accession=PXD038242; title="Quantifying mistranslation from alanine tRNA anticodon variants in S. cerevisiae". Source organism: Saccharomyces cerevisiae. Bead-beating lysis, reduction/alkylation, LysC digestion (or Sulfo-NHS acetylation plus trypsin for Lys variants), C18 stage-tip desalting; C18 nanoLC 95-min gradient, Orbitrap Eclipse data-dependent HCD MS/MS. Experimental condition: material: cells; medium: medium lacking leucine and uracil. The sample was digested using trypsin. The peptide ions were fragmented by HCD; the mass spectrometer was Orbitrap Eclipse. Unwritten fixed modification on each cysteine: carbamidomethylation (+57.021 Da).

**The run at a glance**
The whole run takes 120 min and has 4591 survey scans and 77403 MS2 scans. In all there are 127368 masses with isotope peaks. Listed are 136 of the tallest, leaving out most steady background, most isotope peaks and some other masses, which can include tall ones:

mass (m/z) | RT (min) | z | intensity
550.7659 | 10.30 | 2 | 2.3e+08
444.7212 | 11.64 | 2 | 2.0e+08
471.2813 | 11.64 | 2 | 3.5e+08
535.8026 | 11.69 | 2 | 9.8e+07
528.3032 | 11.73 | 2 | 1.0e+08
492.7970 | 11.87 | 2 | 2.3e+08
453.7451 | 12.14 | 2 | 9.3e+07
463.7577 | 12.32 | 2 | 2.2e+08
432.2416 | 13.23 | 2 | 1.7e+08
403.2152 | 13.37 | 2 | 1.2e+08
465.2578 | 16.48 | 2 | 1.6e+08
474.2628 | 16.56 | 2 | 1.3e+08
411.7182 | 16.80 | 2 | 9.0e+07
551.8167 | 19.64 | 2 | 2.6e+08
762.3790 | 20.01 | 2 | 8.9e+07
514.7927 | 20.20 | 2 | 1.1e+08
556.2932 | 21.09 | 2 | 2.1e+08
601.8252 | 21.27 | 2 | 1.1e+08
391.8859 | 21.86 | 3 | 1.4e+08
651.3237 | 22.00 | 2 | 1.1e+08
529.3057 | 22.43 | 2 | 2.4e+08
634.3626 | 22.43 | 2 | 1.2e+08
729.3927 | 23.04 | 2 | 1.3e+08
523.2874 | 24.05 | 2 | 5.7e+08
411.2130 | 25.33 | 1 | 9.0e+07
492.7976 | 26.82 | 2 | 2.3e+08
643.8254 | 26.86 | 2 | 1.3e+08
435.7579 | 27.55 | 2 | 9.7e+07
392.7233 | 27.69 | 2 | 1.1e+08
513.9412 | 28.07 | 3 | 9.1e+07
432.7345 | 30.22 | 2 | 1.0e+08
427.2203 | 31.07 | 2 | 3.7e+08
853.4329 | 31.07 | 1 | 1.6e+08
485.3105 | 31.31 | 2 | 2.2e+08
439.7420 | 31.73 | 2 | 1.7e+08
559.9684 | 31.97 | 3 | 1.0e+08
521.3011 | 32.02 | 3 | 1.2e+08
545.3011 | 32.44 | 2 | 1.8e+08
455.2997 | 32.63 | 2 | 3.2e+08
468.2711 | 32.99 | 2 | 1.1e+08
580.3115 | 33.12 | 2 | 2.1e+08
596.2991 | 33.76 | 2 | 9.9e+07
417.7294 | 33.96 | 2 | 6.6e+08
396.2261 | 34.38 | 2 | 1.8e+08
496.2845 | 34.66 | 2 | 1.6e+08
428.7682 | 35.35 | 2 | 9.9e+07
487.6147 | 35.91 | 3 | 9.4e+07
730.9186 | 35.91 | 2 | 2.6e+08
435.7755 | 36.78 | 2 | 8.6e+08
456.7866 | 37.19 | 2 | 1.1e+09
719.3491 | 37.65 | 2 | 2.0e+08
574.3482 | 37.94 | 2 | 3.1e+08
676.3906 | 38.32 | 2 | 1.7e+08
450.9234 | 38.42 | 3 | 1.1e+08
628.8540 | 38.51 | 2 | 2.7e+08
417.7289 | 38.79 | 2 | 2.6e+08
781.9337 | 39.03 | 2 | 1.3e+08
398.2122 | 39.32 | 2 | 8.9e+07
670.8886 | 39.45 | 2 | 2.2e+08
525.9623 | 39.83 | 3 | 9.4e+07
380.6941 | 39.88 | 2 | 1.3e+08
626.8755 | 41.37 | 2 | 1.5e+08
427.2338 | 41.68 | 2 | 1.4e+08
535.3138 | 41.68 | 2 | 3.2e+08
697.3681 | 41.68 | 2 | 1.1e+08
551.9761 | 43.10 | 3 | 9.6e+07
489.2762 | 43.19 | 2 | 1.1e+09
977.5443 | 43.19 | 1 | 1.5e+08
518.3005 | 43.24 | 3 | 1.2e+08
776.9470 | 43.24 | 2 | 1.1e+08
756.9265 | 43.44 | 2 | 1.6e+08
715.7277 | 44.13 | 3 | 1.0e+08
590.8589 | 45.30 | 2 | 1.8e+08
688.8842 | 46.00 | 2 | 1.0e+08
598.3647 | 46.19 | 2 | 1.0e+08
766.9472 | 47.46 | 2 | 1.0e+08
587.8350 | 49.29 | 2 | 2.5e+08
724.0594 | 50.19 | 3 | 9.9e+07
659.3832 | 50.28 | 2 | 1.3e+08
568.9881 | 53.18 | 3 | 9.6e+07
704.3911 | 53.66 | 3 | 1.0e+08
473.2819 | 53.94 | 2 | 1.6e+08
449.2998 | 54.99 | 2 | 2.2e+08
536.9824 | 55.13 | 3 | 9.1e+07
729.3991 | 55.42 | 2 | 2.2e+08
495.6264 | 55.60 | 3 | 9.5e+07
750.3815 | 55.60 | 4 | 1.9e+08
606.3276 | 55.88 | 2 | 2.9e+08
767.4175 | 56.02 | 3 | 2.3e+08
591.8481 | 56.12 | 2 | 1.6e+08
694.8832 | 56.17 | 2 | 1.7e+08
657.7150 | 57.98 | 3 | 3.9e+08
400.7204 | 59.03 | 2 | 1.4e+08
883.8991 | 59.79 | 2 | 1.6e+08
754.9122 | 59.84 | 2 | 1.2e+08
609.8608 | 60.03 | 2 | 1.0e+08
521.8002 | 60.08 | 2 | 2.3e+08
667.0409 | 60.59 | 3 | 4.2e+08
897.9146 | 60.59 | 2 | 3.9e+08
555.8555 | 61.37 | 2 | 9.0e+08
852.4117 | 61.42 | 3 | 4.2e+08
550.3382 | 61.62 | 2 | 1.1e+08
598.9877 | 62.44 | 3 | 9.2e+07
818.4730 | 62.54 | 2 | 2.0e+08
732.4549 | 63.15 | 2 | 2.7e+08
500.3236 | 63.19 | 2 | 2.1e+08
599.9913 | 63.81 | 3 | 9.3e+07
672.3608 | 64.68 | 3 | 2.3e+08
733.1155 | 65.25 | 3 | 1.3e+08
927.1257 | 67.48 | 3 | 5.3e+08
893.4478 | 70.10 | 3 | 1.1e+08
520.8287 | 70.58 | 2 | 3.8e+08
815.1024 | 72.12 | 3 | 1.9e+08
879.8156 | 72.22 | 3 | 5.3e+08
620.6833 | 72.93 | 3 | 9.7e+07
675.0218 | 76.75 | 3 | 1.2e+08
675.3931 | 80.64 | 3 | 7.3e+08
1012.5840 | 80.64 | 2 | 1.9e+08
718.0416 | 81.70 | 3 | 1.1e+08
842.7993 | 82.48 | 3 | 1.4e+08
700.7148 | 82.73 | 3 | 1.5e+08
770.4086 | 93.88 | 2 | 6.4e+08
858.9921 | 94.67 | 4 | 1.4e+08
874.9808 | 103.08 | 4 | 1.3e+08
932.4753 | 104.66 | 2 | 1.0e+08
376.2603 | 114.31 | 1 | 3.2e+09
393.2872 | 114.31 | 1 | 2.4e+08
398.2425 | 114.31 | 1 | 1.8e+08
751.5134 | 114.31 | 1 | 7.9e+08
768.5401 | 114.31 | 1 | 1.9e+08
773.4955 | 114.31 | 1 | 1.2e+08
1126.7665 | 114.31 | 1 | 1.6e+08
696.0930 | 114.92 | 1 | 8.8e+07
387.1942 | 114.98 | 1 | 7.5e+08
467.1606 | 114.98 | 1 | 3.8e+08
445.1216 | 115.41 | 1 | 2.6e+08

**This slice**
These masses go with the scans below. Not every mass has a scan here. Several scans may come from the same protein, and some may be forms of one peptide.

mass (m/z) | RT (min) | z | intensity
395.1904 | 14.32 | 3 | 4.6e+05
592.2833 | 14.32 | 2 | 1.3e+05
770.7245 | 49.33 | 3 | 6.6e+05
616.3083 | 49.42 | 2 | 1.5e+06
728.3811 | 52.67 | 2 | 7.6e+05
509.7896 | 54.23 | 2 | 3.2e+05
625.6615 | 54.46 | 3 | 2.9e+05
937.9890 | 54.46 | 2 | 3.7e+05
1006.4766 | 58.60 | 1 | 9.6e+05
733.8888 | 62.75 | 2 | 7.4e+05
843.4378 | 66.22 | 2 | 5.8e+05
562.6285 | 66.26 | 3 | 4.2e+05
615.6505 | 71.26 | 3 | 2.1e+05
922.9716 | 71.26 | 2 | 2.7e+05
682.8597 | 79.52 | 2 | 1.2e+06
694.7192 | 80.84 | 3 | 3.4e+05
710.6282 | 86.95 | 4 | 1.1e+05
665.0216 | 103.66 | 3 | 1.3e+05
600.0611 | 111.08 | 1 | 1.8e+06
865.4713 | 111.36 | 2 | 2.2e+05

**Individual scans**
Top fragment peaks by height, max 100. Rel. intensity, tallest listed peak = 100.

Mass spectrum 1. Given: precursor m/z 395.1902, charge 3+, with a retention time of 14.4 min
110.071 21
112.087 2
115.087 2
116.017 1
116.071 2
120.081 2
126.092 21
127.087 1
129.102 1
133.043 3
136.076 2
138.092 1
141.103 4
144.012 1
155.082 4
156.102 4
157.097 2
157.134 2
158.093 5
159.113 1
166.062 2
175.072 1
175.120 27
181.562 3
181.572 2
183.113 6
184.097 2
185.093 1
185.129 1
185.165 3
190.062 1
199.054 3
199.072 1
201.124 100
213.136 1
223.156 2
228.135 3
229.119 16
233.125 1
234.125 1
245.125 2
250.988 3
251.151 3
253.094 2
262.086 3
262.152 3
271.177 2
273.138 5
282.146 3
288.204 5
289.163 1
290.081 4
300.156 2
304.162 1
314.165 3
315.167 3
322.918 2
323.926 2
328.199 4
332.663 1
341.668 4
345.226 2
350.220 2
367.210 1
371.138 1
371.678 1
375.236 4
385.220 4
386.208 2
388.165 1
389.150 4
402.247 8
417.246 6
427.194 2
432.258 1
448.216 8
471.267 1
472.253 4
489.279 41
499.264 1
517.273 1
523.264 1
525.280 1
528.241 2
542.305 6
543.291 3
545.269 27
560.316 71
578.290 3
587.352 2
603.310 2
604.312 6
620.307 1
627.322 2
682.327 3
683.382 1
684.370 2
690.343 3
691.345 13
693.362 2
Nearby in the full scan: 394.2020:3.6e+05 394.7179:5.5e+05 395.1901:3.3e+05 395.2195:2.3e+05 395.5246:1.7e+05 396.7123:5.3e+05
Possible peptides:
  CEVLHPGSER - very strong, 99%
Explained peaks:
imm(H): 110.071
imm(R-NH3): 112.087
a1: 133.043
y1-NH3: 158.093
y1: 175.120
a2: 262.086
y5++: 273.138
b2: 290.081
y2: 304.162
y6-H2O++: 332.663
y6++: 341.668
int. VLH: 350.220
b3-H2O: 371.138
b3: 389.150
y4: 448.216
y5-NH3: 528.241
y5: 545.269
y6: 682.327

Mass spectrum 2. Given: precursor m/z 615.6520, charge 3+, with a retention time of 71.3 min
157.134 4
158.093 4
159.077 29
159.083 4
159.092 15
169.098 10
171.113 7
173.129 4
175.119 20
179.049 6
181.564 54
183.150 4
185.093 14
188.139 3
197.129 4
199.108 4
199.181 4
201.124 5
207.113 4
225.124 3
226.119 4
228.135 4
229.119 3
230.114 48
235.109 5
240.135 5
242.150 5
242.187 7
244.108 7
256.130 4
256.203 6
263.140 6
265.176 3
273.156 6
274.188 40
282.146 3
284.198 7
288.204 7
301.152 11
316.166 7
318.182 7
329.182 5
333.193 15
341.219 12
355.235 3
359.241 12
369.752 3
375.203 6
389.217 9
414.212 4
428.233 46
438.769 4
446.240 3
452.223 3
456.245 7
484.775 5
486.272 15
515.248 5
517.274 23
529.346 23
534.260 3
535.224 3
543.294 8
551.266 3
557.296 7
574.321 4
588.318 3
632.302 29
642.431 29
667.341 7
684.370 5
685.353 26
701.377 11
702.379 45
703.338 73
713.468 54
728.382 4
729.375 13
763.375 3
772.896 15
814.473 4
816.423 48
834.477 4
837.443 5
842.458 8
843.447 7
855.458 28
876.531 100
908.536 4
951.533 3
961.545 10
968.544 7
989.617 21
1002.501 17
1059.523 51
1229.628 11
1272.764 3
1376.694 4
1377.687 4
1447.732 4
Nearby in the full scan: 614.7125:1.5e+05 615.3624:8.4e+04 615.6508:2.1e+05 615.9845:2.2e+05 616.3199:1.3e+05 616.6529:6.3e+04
Possible peptides:
  SAAAPAFK(ac)GWLADQDVR - very strong, 99%
Explained peaks:
y1-NH3: 158.093
b2: 159.077
imm(W): 159.092
y1: 175.119
b3: 230.114
int. AAP: 240.135
a4: 273.156
y2: 274.188
b4: 301.152
int. PAF: 316.166
int. FK(ac)G: 375.203
y3: 389.217
int. K(ac)GW: 414.212
int. GWLA: 428.233
int. AFK(ac)G: 446.240
int. PAFK(ac): 486.272
y4: 517.274
int. PAFK(ac)G: 543.294
y5: 632.302
y6: 703.338
int. PAFK(ac)GW: 729.375
y13++: 772.896
y7: 816.423
y8: 1002.501
y9: 1059.523
y10: 1229.628
y11: 1376.694
y11 13C: 1377.687
y12: 1447.732

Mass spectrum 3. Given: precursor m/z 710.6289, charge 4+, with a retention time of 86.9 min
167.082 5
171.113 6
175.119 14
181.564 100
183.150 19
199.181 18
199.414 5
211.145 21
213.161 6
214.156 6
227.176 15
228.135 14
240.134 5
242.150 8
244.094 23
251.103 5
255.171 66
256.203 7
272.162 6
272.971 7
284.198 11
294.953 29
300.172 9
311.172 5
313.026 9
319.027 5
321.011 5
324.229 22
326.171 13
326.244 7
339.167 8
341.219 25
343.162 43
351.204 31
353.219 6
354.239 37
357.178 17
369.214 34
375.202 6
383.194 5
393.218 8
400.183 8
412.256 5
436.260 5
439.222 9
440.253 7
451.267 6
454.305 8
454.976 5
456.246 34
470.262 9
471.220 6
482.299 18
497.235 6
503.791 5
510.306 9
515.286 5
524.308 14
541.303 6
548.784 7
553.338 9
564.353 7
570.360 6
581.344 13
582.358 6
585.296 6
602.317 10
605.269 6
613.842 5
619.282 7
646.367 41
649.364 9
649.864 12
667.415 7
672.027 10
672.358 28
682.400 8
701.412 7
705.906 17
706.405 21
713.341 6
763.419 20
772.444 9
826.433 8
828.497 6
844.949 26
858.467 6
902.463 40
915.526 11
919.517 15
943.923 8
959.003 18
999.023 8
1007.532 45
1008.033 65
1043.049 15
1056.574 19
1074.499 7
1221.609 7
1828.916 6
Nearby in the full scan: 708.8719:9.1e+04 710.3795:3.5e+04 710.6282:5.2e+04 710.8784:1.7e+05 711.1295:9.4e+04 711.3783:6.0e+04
Possible peptides:
  LLENDK(ac)APLDYDLAK(ac)HFAHLYIR - strong, 90%
Explained peaks:
y1: 175.119
a2: 199.181
b2: 227.176
int. PLD: 326.171
int. LEN-H2O: 339.167
int. LEN: 357.178
int. NDK(ac): 400.183
y3: 451.267
b4: 470.262
int. NDK(ac)A: 471.220
y4: 564.353
b5: 585.296
y9++: 613.842
y10++: 649.364
y10++ 13C: 649.864
y16+++: 672.027
y5: 701.412
y11++: 705.906
y11++ 13C: 706.405
y12++: 763.419
y6: 772.444
b7: 826.433
y13++: 844.949
y14++: 902.463
y7: 919.517
y15++: 959.003
y16-NH3++: 999.023
y16++: 1007.532
y16++ 13C: 1008.033
y17++: 1043.049
y8: 1056.574

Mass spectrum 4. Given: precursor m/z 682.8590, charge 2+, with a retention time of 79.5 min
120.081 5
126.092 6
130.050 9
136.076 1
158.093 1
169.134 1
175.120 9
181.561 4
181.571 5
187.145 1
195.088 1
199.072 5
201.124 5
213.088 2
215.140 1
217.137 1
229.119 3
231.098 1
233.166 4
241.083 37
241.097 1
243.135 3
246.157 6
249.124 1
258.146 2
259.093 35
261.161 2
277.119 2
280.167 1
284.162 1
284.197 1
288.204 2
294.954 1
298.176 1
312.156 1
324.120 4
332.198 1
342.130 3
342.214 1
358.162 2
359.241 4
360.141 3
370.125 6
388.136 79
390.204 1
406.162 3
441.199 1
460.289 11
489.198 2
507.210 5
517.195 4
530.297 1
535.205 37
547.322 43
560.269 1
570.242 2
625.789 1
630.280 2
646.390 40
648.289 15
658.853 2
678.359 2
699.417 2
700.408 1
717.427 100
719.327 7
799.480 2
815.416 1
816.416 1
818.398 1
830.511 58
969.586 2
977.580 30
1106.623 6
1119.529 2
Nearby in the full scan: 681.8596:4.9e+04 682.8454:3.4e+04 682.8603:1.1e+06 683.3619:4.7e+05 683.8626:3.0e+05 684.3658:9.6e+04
Possible peptides:
  (ac)-SEEFIAVSTLAR - very strong, 99%
Explained peaks:
imm(F): 120.081
b1: 130.050
y1-NH3: 158.093
y1: 175.120
int. TL-CO: 187.145
int. TL: 215.140
a2: 231.098
int. FI-CO: 233.166
b2-H2O: 241.083
y2: 246.157
int. EF-CO: 249.124
int. AVS: 258.146
b2: 259.093
int. FI: 261.161
int. EF: 277.119
int. IAV: 284.197
int. FIA: 332.198
y3-NH3: 342.214
y3: 359.241
a3: 360.141
b3-H2O: 370.125
b3: 388.136
int. EFI: 390.204
int. EEF: 406.162
y4: 460.289
a4: 507.210
b4-H2O: 517.195
y5-NH3: 530.297
b4: 535.205
y5: 547.322
b5-H2O: 630.280
y6: 646.390
b5: 648.289
y7-H2O: 699.417
y7-NH3: 700.408
y7: 717.427
b6: 719.327
b7: 818.398
y8: 830.511
y9: 977.580
y10: 1106.623

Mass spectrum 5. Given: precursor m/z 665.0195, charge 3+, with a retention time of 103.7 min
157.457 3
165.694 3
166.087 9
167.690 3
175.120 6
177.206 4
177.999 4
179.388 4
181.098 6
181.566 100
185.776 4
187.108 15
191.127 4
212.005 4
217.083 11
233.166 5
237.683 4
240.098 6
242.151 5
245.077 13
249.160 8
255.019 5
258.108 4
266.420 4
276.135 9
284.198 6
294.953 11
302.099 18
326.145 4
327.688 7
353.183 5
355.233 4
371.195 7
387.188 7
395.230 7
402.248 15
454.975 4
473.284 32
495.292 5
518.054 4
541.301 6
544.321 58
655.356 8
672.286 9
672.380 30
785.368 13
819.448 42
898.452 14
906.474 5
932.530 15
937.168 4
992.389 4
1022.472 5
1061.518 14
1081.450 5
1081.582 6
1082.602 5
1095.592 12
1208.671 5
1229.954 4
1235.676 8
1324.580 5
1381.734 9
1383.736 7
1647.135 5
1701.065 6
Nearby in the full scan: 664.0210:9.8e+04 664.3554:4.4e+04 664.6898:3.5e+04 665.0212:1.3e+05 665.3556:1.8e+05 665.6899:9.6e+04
Possible peptides:
  DEGIEQLLYIFQAAGK(ac)R - very strong, 99%
Explained peaks:
y1: 175.120
a2: 217.083
int. EQ-H2O: 240.098
int. QL: 242.151
b2: 245.077
int. EQ: 258.108
int. FQ: 276.135
b3: 302.099
int. IEQ-H2O: 353.183
int. QLL: 355.233
int. IEQ: 371.195
y3: 402.248
y4: 473.284
y5: 544.321
y6-NH3: 655.356
b6: 672.286
y6: 672.380
b7: 785.368
y7: 819.448
b8: 898.452
y8: 932.530
b9: 1061.518
y9: 1095.592
y10: 1208.671

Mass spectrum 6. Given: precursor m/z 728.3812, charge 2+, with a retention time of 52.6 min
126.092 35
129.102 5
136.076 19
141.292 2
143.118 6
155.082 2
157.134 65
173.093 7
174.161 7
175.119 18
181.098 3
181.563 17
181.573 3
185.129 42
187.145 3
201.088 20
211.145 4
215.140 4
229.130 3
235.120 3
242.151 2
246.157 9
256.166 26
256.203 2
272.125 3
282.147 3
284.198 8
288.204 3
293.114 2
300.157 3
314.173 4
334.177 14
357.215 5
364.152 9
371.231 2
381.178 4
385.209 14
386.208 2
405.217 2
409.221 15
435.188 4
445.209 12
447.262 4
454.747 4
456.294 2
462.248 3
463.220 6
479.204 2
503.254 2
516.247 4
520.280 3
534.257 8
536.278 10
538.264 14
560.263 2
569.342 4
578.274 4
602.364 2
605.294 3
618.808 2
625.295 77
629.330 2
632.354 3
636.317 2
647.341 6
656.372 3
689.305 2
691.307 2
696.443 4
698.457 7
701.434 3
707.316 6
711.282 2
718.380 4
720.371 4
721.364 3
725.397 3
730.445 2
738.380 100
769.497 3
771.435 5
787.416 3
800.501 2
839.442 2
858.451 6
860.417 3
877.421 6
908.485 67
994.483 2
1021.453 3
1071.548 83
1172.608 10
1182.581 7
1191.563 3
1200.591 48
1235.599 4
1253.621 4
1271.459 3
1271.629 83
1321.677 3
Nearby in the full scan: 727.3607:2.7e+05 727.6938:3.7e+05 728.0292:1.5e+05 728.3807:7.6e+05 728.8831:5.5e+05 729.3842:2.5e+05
Possible peptides:
  AIAEYK(ac)LSEYAR - very strong, 99%
Explained peaks:
imm(K(ac)-NH3): 126.092
imm(Y): 136.076
imm(K(ac)): 143.118
a2: 157.134
int. AE-CO: 173.093
y1: 175.119
b2: 185.129
int. AE: 201.088
y2-NH3: 229.130
y2: 246.157
b3: 256.166
int. K(ac)L-CO: 256.203
int. K(ac)L: 284.198
int. EY: 293.114
int. IAE: 314.173
int. YK(ac): 334.177
a4: 357.215
int. AEY: 364.152
int. K(ac)LS: 371.231
b4: 385.209
y3: 409.221
int. EYK(ac)-H2O: 445.209
int. YK(ac)L: 447.262
y7++: 454.747
int. EYK(ac): 463.220
int. AEYK(ac): 534.257
y8++: 536.278
y4: 538.264
y5: 625.295
y10++: 636.317
b6: 718.380
y6-H2O: 720.371
y6: 738.380
y7: 908.485
y8: 1071.548
y9-H2O: 1182.581
y9: 1200.591
y10-H2O: 1253.621
y10: 1271.629

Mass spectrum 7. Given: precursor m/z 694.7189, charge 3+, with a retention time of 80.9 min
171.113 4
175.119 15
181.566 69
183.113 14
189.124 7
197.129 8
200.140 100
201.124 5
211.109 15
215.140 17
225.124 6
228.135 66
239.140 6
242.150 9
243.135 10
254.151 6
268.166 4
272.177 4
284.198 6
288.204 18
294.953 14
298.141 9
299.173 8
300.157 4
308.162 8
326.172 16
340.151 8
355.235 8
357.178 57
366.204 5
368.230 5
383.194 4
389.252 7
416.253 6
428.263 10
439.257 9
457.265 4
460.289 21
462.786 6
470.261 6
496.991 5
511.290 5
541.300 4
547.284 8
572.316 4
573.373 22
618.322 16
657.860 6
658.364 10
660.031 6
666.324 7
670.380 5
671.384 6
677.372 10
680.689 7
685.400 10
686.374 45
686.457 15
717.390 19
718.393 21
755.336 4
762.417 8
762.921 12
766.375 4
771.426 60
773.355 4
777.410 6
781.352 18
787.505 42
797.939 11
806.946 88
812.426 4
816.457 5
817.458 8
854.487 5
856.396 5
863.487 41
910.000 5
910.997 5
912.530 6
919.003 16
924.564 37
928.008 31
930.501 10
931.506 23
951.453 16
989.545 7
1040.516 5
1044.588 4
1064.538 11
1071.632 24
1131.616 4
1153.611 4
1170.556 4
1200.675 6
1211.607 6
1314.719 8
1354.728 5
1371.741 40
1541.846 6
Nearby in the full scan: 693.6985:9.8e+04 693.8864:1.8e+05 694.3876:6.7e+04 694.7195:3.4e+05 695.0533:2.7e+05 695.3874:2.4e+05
Possible peptides:
  NLEIAK(ac)GNEFHTILATLR - very strong, 99%
Explained peaks:
y1: 175.119
int. TI-H2O: 197.129
a2: 200.140
b2-NH3: 211.109
int. TI: 215.140
int. LE-H2O: 225.124
b2: 228.135
int. AK(ac): 242.150
int. LE: 243.135
y2: 288.204
int. AK(ac)G: 299.173
b3-NH3: 340.151
int. IAK(ac): 355.235
b3: 357.178
y3: 389.252
y4: 460.289
y8++: 462.786
b4: 470.261
b5: 541.300
y5: 573.373
y11++: 657.860
y11++ 13C: 658.364
y12-H2O++: 677.372
y12++: 686.374
y6: 686.457
y13-H2O++: 762.417
y13-NH3++: 762.921
y13++: 771.426
y7: 787.505
y14-H2O++: 797.939
y14++: 806.946
y15-H2O++: 854.487
y15++: 863.487
y16-H2O++: 919.003
y8: 924.564
y16++: 928.008
y9: 1071.632
y10: 1200.675
y11: 1314.719
y12: 1371.741
y13: 1541.846

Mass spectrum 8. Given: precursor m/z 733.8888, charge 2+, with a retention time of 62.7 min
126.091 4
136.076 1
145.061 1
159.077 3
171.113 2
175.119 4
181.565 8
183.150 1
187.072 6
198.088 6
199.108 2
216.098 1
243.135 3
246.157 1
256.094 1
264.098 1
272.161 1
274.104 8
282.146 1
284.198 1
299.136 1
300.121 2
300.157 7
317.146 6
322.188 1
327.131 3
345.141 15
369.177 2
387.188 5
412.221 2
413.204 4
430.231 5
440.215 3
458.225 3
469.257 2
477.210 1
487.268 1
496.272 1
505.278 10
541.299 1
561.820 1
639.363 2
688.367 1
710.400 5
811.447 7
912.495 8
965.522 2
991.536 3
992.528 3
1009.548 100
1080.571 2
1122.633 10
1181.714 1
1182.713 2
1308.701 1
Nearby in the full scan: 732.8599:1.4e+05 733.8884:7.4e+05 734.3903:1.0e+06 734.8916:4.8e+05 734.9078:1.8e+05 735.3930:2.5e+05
Possible peptides:
  ASGELPTTAK(ac)FFR - very strong, 99%
Explained peaks:
imm(K(ac)-NH3): 126.091
int. SG: 145.061
b2: 159.077
int. PT-CO: 171.113
y1: 175.119
int. GE: 187.072
b3-H2O: 198.088
int. PT: 199.108
b3: 216.098
int. EL: 243.135
int. SGE-H2O: 256.094
int. SGE: 274.104
int. GEL-H2O: 282.146
int. GEL: 300.157
a4: 317.146
y2: 322.188
b4-H2O: 327.131
b4: 345.141
int. SGEL: 387.188
a5: 430.231
b5-H2O: 440.215
b5: 458.225
y3: 469.257
y8-H2O++: 496.272
y8++: 505.278
int. PTTAK(ac): 541.299
y9++: 561.820
y4: 639.363
int. PTTAK(ac)F: 688.367
y5: 710.400
y6: 811.447
y7: 912.495
y8-H2O: 991.536
y8-NH3: 992.528
y8: 1009.548
y9: 1122.633
y11: 1308.701

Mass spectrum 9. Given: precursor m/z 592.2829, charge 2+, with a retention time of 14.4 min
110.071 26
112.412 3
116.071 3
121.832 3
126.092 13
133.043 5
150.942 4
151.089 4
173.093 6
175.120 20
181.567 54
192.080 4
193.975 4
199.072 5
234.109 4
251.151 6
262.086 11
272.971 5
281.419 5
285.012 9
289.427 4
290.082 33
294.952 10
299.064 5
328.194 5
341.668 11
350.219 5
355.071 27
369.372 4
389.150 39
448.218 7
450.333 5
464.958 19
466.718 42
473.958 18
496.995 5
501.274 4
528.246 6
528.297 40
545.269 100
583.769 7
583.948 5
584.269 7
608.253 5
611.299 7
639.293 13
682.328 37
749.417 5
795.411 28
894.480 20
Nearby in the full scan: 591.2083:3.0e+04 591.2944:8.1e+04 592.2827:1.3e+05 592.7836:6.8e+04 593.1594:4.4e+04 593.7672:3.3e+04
The same neutral mass as scan 1, at another charge and at about the same time. The peaks in common include that scan's b2, b3, y1, y4, y5, y6 and y6++.
Possible peptides:
  CEVLHPGSER - very strong, 99%
Explained peaks:
imm(H): 110.071
a1: 133.043
y1: 175.120
int. LH: 251.151
a2: 262.086
b2: 290.082
y6++: 341.668
int. VLH: 350.219
b3: 389.150
y4: 448.218
y5-NH3: 528.246
y5: 545.269
precursor-NH3++: 583.769
precursor-NH3++ 13C: 584.269
a5: 611.299
b5: 639.293
y6: 682.328
y7: 795.411
y8: 894.480

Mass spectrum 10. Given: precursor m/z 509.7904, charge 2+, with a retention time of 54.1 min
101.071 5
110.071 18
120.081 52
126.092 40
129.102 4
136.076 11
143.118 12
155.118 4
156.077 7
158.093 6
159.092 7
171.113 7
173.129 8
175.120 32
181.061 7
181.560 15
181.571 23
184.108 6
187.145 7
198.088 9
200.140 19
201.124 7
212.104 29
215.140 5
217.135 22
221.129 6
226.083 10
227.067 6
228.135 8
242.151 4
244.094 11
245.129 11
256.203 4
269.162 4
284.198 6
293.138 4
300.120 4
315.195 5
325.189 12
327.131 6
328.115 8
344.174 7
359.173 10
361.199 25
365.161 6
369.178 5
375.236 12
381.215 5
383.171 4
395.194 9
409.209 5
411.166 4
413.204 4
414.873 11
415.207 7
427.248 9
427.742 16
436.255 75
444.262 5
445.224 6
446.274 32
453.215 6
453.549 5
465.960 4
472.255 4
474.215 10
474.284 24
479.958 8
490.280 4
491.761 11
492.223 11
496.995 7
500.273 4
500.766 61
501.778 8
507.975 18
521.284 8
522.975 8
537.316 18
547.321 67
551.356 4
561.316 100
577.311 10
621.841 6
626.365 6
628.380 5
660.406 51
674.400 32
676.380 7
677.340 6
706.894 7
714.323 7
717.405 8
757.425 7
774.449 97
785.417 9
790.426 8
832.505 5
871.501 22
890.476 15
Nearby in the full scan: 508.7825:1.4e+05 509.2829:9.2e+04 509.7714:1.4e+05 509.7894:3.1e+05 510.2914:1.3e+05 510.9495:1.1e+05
Possible peptides:
  FPNLTASIR - very strong, 99%
Explained peaks:
imm(F): 120.081
y1-NH3: 158.093
y1: 175.120
a2: 217.135
b2: 245.129
int. PNL: 325.189
b3: 359.173
y3: 375.236
y8-H2O++: 427.248
y8-NH3++: 427.742
y8++: 436.255
a4: 444.262
y4: 446.274
b4: 472.255
y5: 547.321
y6: 660.406
y7-NH3: 757.425
y7: 774.449
y8: 871.501

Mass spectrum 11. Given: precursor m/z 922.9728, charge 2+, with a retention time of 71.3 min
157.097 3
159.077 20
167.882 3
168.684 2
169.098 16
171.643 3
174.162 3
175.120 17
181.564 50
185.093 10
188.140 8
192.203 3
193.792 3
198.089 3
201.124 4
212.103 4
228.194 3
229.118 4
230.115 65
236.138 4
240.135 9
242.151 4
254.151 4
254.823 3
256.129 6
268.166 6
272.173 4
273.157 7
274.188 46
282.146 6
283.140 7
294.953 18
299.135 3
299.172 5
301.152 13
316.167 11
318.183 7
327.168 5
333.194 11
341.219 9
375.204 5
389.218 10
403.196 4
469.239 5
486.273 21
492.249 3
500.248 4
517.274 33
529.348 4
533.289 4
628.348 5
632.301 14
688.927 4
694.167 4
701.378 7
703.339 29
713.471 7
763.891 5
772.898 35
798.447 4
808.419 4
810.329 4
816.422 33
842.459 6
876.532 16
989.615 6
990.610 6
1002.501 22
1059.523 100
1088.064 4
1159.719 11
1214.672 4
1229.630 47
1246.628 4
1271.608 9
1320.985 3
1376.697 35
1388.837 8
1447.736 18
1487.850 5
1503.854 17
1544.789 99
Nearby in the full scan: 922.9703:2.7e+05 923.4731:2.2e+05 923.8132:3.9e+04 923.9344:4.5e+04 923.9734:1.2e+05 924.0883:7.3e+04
The same neutral mass as scan 2, at another charge and at about the same time. Recurring here: that scan's y6, y7, y8, y9, y10, y11, y12 and y13++.
Possible peptides:
  SAAAPAFK(ac)GWLADQDVR - very strong, 99%
Explained peaks:
b2: 159.077
int. AP: 169.098
y1: 175.120
b3-H2O: 212.103
b3: 230.115
int. AAP: 240.135
a4: 273.157
y2: 274.188
b4-H2O: 283.140
b4: 301.152
int. PAF: 316.167
int. FK(ac): 318.183
int. FK(ac)G: 375.204
y3: 389.218
b6: 469.239
int. PAFK(ac): 486.273
y4-NH3: 500.248
y4: 517.274
y5: 632.301
y6: 703.339
y13-H2O++: 763.891
y13++: 772.898
y14++: 808.419
y7: 816.422
y8: 1002.501
y9: 1059.523
y10: 1229.630
y11: 1376.697
y12: 1447.736
y13: 1544.789

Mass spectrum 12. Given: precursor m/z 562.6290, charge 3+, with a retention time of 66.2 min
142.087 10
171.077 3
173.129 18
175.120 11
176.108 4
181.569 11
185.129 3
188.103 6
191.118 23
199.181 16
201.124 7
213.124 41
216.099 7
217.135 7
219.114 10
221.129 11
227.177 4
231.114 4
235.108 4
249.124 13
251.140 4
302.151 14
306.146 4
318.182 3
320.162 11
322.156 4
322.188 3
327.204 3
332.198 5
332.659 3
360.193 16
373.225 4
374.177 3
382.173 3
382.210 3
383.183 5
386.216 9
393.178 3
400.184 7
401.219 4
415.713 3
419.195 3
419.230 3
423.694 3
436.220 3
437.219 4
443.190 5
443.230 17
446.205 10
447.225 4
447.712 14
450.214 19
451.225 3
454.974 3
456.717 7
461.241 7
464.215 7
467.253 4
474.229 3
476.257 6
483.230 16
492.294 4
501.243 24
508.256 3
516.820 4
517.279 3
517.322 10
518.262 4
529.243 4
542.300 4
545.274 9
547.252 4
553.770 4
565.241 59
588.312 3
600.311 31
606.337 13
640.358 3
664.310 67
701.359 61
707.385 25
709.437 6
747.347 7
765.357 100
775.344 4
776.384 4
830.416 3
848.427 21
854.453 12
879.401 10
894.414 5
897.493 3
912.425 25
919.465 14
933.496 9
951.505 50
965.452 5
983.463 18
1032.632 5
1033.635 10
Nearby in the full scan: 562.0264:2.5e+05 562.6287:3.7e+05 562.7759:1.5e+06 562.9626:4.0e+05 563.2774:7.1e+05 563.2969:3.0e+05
Possible peptides:
  NTTTFK(ac)PFTNK(ac)FR - weak, 40%
Explained peaks:
y1: 175.120
a2: 188.103
b2: 216.099
y2: 322.188
b4-H2O: 400.184
y7-H2O++: 467.253
y7++: 476.257
y3: 492.294
b5-H2O: 547.252
y4: 606.337
y5: 707.385
y6: 854.453
y7-H2O: 933.496
y7: 951.505

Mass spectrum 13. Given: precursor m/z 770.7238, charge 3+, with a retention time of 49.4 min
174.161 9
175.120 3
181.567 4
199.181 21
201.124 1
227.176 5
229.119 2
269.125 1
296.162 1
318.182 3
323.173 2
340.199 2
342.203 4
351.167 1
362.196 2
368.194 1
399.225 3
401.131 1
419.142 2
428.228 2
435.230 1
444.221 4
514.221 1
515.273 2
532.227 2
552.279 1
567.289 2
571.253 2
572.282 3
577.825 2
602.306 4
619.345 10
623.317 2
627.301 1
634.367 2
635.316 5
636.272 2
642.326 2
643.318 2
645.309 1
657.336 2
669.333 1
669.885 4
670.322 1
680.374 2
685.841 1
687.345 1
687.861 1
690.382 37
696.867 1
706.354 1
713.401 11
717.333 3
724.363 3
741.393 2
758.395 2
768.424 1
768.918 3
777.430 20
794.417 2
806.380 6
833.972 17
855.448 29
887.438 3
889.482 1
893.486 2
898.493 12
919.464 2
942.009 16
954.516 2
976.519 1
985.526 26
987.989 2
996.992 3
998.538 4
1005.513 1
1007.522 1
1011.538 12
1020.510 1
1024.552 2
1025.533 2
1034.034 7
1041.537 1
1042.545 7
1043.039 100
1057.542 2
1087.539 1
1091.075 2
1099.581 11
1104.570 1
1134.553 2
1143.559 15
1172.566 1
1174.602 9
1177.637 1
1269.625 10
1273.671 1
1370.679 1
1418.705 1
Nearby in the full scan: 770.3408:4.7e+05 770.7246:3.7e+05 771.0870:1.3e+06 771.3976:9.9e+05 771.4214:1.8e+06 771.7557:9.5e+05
Possible peptides:
  FK(ac)PPTQQATPDK(ac)K(ac)DSPGWR - very weak, 35%
Explained peaks:
y1: 175.120
b2: 318.182
b6-H2O++: 362.196
b7++: 435.230
y7++: 444.221
y4: 515.273
y5: 602.306
y10++: 635.316
y11++: 685.841
a6: 713.401
y6: 717.333
b6-NH3: 724.363
b6: 741.393
y7: 887.438
y17-H2O++: 987.989
y17++: 996.992
b9: 1041.537
y8: 1057.542
y9: 1172.566
y10: 1269.625
y11: 1370.679

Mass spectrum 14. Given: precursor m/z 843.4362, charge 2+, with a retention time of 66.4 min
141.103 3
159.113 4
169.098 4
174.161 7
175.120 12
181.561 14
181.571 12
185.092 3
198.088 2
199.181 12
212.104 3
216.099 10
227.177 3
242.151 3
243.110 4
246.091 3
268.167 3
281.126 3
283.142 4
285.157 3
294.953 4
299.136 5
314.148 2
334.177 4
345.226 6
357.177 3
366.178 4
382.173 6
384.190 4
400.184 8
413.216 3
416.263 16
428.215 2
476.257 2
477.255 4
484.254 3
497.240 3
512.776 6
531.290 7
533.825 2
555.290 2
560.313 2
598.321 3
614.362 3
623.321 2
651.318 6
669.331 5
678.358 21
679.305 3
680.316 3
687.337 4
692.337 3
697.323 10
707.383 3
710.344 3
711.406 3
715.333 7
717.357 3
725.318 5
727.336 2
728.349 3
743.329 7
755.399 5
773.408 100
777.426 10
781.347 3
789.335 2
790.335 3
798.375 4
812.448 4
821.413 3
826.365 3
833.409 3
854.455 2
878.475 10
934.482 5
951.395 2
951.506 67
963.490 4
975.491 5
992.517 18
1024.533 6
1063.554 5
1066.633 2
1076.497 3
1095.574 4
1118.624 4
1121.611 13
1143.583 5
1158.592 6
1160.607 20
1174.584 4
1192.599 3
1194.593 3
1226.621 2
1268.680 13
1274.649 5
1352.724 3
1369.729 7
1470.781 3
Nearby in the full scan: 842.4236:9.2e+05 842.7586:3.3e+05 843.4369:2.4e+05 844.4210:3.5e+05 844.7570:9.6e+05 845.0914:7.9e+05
Possible peptides:
  NTTTFK(ac)PFTNK(ac)FR - strong, 90%
Explained peaks:
y1: 175.120
b2-H2O: 198.088
b2: 216.099
b3-H2O: 299.136
b4-H2O: 400.184
y7++: 476.257
y5: 707.383
b6-H2O: 717.357
y6: 854.455
y7-NH3: 934.482
y7: 951.506
y8: 1121.611
b10: 1194.593
y9: 1268.680
y10: 1369.729
y11: 1470.781

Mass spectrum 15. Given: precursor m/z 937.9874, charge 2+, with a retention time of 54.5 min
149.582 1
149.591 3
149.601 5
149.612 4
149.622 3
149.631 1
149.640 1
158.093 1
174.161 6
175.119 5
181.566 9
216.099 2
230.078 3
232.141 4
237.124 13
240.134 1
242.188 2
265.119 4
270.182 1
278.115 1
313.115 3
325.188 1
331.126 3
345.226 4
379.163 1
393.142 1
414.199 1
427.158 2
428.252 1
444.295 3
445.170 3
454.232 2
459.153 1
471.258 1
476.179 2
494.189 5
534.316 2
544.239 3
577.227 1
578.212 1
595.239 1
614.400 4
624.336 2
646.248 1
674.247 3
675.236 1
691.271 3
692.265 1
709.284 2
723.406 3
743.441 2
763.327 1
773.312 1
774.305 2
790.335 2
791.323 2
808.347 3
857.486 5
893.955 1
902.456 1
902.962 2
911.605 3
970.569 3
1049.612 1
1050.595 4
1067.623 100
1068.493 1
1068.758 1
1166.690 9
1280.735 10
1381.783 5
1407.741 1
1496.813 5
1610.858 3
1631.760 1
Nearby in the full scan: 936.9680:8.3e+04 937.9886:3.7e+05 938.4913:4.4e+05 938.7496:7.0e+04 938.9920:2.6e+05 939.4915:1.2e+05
Possible peptides:
  TYNDTNVPINEK(ac)VLGR - very strong, 99%
Explained peaks:
y1-NH3: 158.093
y1: 175.119
int. TN: 216.099
int. ND: 230.078
y2: 232.141
a2: 237.124
int. K(ac)V-CO: 242.188
b2: 265.119
int. K(ac)V: 270.182
int. YN: 278.115
int. NDT-H2O: 313.115
int. PIN: 325.188
int. NDT: 331.126
y3: 345.226
b3: 379.163
int. YND: 393.142
int. NEK(ac): 414.199
y4: 444.295
int. NDTN: 445.170
int. PINE: 454.232
b4-H2O: 476.179
b4: 494.189
y9++: 534.316
b5-H2O: 577.227
b5-NH3: 578.212
b5: 595.239
y5: 614.400
int. PINEK(ac): 624.336
b6-H2O: 691.271
b6: 709.284
int. PINEK(ac)V: 723.406
y6: 743.441
b7-H2O: 790.335
b7-NH3: 791.323
b7: 808.347
y7: 857.486
y8: 970.569
y9-H2O: 1049.612
y9-NH3: 1050.595
y9: 1067.623
y10: 1166.690
y11: 1280.735
y12: 1381.783
y13: 1496.813
y14: 1610.858

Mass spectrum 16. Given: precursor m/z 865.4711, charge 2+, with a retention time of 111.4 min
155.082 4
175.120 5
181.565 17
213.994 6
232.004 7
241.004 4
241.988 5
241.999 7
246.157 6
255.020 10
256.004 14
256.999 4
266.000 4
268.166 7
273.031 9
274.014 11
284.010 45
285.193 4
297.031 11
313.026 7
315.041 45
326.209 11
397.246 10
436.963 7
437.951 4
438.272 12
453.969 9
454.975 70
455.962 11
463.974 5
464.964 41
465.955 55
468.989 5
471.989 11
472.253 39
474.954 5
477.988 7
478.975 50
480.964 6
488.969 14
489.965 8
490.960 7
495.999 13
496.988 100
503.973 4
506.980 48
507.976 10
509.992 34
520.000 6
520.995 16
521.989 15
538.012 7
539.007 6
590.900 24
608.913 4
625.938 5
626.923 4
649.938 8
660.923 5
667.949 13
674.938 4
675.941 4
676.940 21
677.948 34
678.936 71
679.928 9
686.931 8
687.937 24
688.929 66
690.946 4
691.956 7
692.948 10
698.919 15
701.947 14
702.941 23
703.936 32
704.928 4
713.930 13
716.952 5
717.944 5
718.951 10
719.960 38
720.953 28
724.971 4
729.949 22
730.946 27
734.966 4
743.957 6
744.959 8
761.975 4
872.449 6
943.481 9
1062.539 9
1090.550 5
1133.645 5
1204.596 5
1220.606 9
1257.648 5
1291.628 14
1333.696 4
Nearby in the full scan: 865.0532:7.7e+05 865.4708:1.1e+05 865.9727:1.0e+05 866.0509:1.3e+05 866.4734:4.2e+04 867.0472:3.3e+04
Possible peptides:
  (ac)-GLLALGTPLQWFESR - strong, 90%
Explained peaks:
y1: 175.120
b3: 326.209
b4: 397.246
y8: 1062.539
y10: 1220.606
y11: 1333.696

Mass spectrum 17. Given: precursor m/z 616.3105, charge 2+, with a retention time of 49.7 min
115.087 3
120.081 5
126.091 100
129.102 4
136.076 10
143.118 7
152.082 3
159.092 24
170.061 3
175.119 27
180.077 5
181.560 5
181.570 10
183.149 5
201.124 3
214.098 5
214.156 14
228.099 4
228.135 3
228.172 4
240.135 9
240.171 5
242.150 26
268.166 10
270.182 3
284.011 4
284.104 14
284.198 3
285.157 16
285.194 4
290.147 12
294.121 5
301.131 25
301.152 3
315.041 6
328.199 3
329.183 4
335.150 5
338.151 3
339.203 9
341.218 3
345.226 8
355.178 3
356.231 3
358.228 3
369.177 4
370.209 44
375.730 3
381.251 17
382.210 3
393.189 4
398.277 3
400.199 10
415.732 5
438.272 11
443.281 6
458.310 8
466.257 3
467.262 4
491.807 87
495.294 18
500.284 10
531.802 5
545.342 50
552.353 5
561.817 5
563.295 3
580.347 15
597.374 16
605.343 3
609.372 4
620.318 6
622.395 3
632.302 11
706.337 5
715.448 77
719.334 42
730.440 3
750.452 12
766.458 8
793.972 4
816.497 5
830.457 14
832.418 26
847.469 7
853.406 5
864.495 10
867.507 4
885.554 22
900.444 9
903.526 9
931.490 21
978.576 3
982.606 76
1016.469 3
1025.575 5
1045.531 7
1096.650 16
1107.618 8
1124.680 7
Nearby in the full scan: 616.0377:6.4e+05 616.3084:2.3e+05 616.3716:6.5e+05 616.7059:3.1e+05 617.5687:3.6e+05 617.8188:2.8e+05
Possible peptides:
  WNVISGAVDDR - very strong, 99%
Explained peaks:
imm(W): 159.092
y1: 175.119
b2-NH3: 284.104
y2: 290.147
b2: 301.131
b3: 400.199
y6: 632.302
y7: 719.334
y8: 832.418
y9: 931.490
y10: 1045.531

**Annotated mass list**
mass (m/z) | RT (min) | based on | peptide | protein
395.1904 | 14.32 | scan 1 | CEVLHPGSER | RIX1
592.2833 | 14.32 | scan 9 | CEVLHPGSER | RIX1
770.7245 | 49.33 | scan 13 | FK(ac)PPTQQATPDK(ac)K(ac)DSPGWR (only a guess) | GSH1, if the peptide is right
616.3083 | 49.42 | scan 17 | WNVISGAVDDR | GSH1
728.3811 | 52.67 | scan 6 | AIAEYK(ac)LSEYAR | GSH1
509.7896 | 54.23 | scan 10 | FPNLTASIR | GSH1
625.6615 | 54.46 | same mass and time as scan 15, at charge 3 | TYNDTNVPINEK(ac)VLGR | GSH1
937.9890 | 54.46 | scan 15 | TYNDTNVPINEK(ac)VLGR | GSH1
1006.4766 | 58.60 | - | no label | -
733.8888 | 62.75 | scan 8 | ASGELPTTAK(ac)FFR | GSH1
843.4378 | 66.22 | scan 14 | NTTTFK(ac)PFTNK(ac)FR | RIX1
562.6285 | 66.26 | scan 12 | NTTTFK(ac)PFTNK(ac)FR (only a guess) | RIX1, if the peptide is right
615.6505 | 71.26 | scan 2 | SAAAPAFK(ac)GWLADQDVR | GSH1
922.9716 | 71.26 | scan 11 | SAAAPAFK(ac)GWLADQDVR | GSH1
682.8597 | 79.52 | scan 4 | (ac)-SEEFIAVSTLAR | RIX1
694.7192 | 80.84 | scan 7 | NLEIAK(ac)GNEFHTILATLR | RIX1
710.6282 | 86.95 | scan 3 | LLENDK(ac)APLDYDLAK(ac)HFAHLYIR | GSH1
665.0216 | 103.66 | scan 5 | DEGIEQLLYIFQAAGK(ac)R | GSH1
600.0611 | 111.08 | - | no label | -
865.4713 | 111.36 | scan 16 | (ac)-GLLALGTPLQWFESR | GSH1

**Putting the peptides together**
- Scans 1, 4, 7, 9 and 14: 4 peptides of Pre-rRNA-processing protein RIX1 (RIX1, P38883). These scans cover residues 2-31, 175-187 and 575-584 of its 763 residues. Scan 12 may belong here too.
- Scans 2, 3, 5, 6, 8, 10, 11, 15, 16 and 17: 9 peptides of Glutamate--cysteine ligase (GSH1, P32477). These scans cover residues 2-16, 24-40, 127-138, 197-205, 297-324, 378-416 and 603-615 of its 678 residues. Scan 13 may belong here too.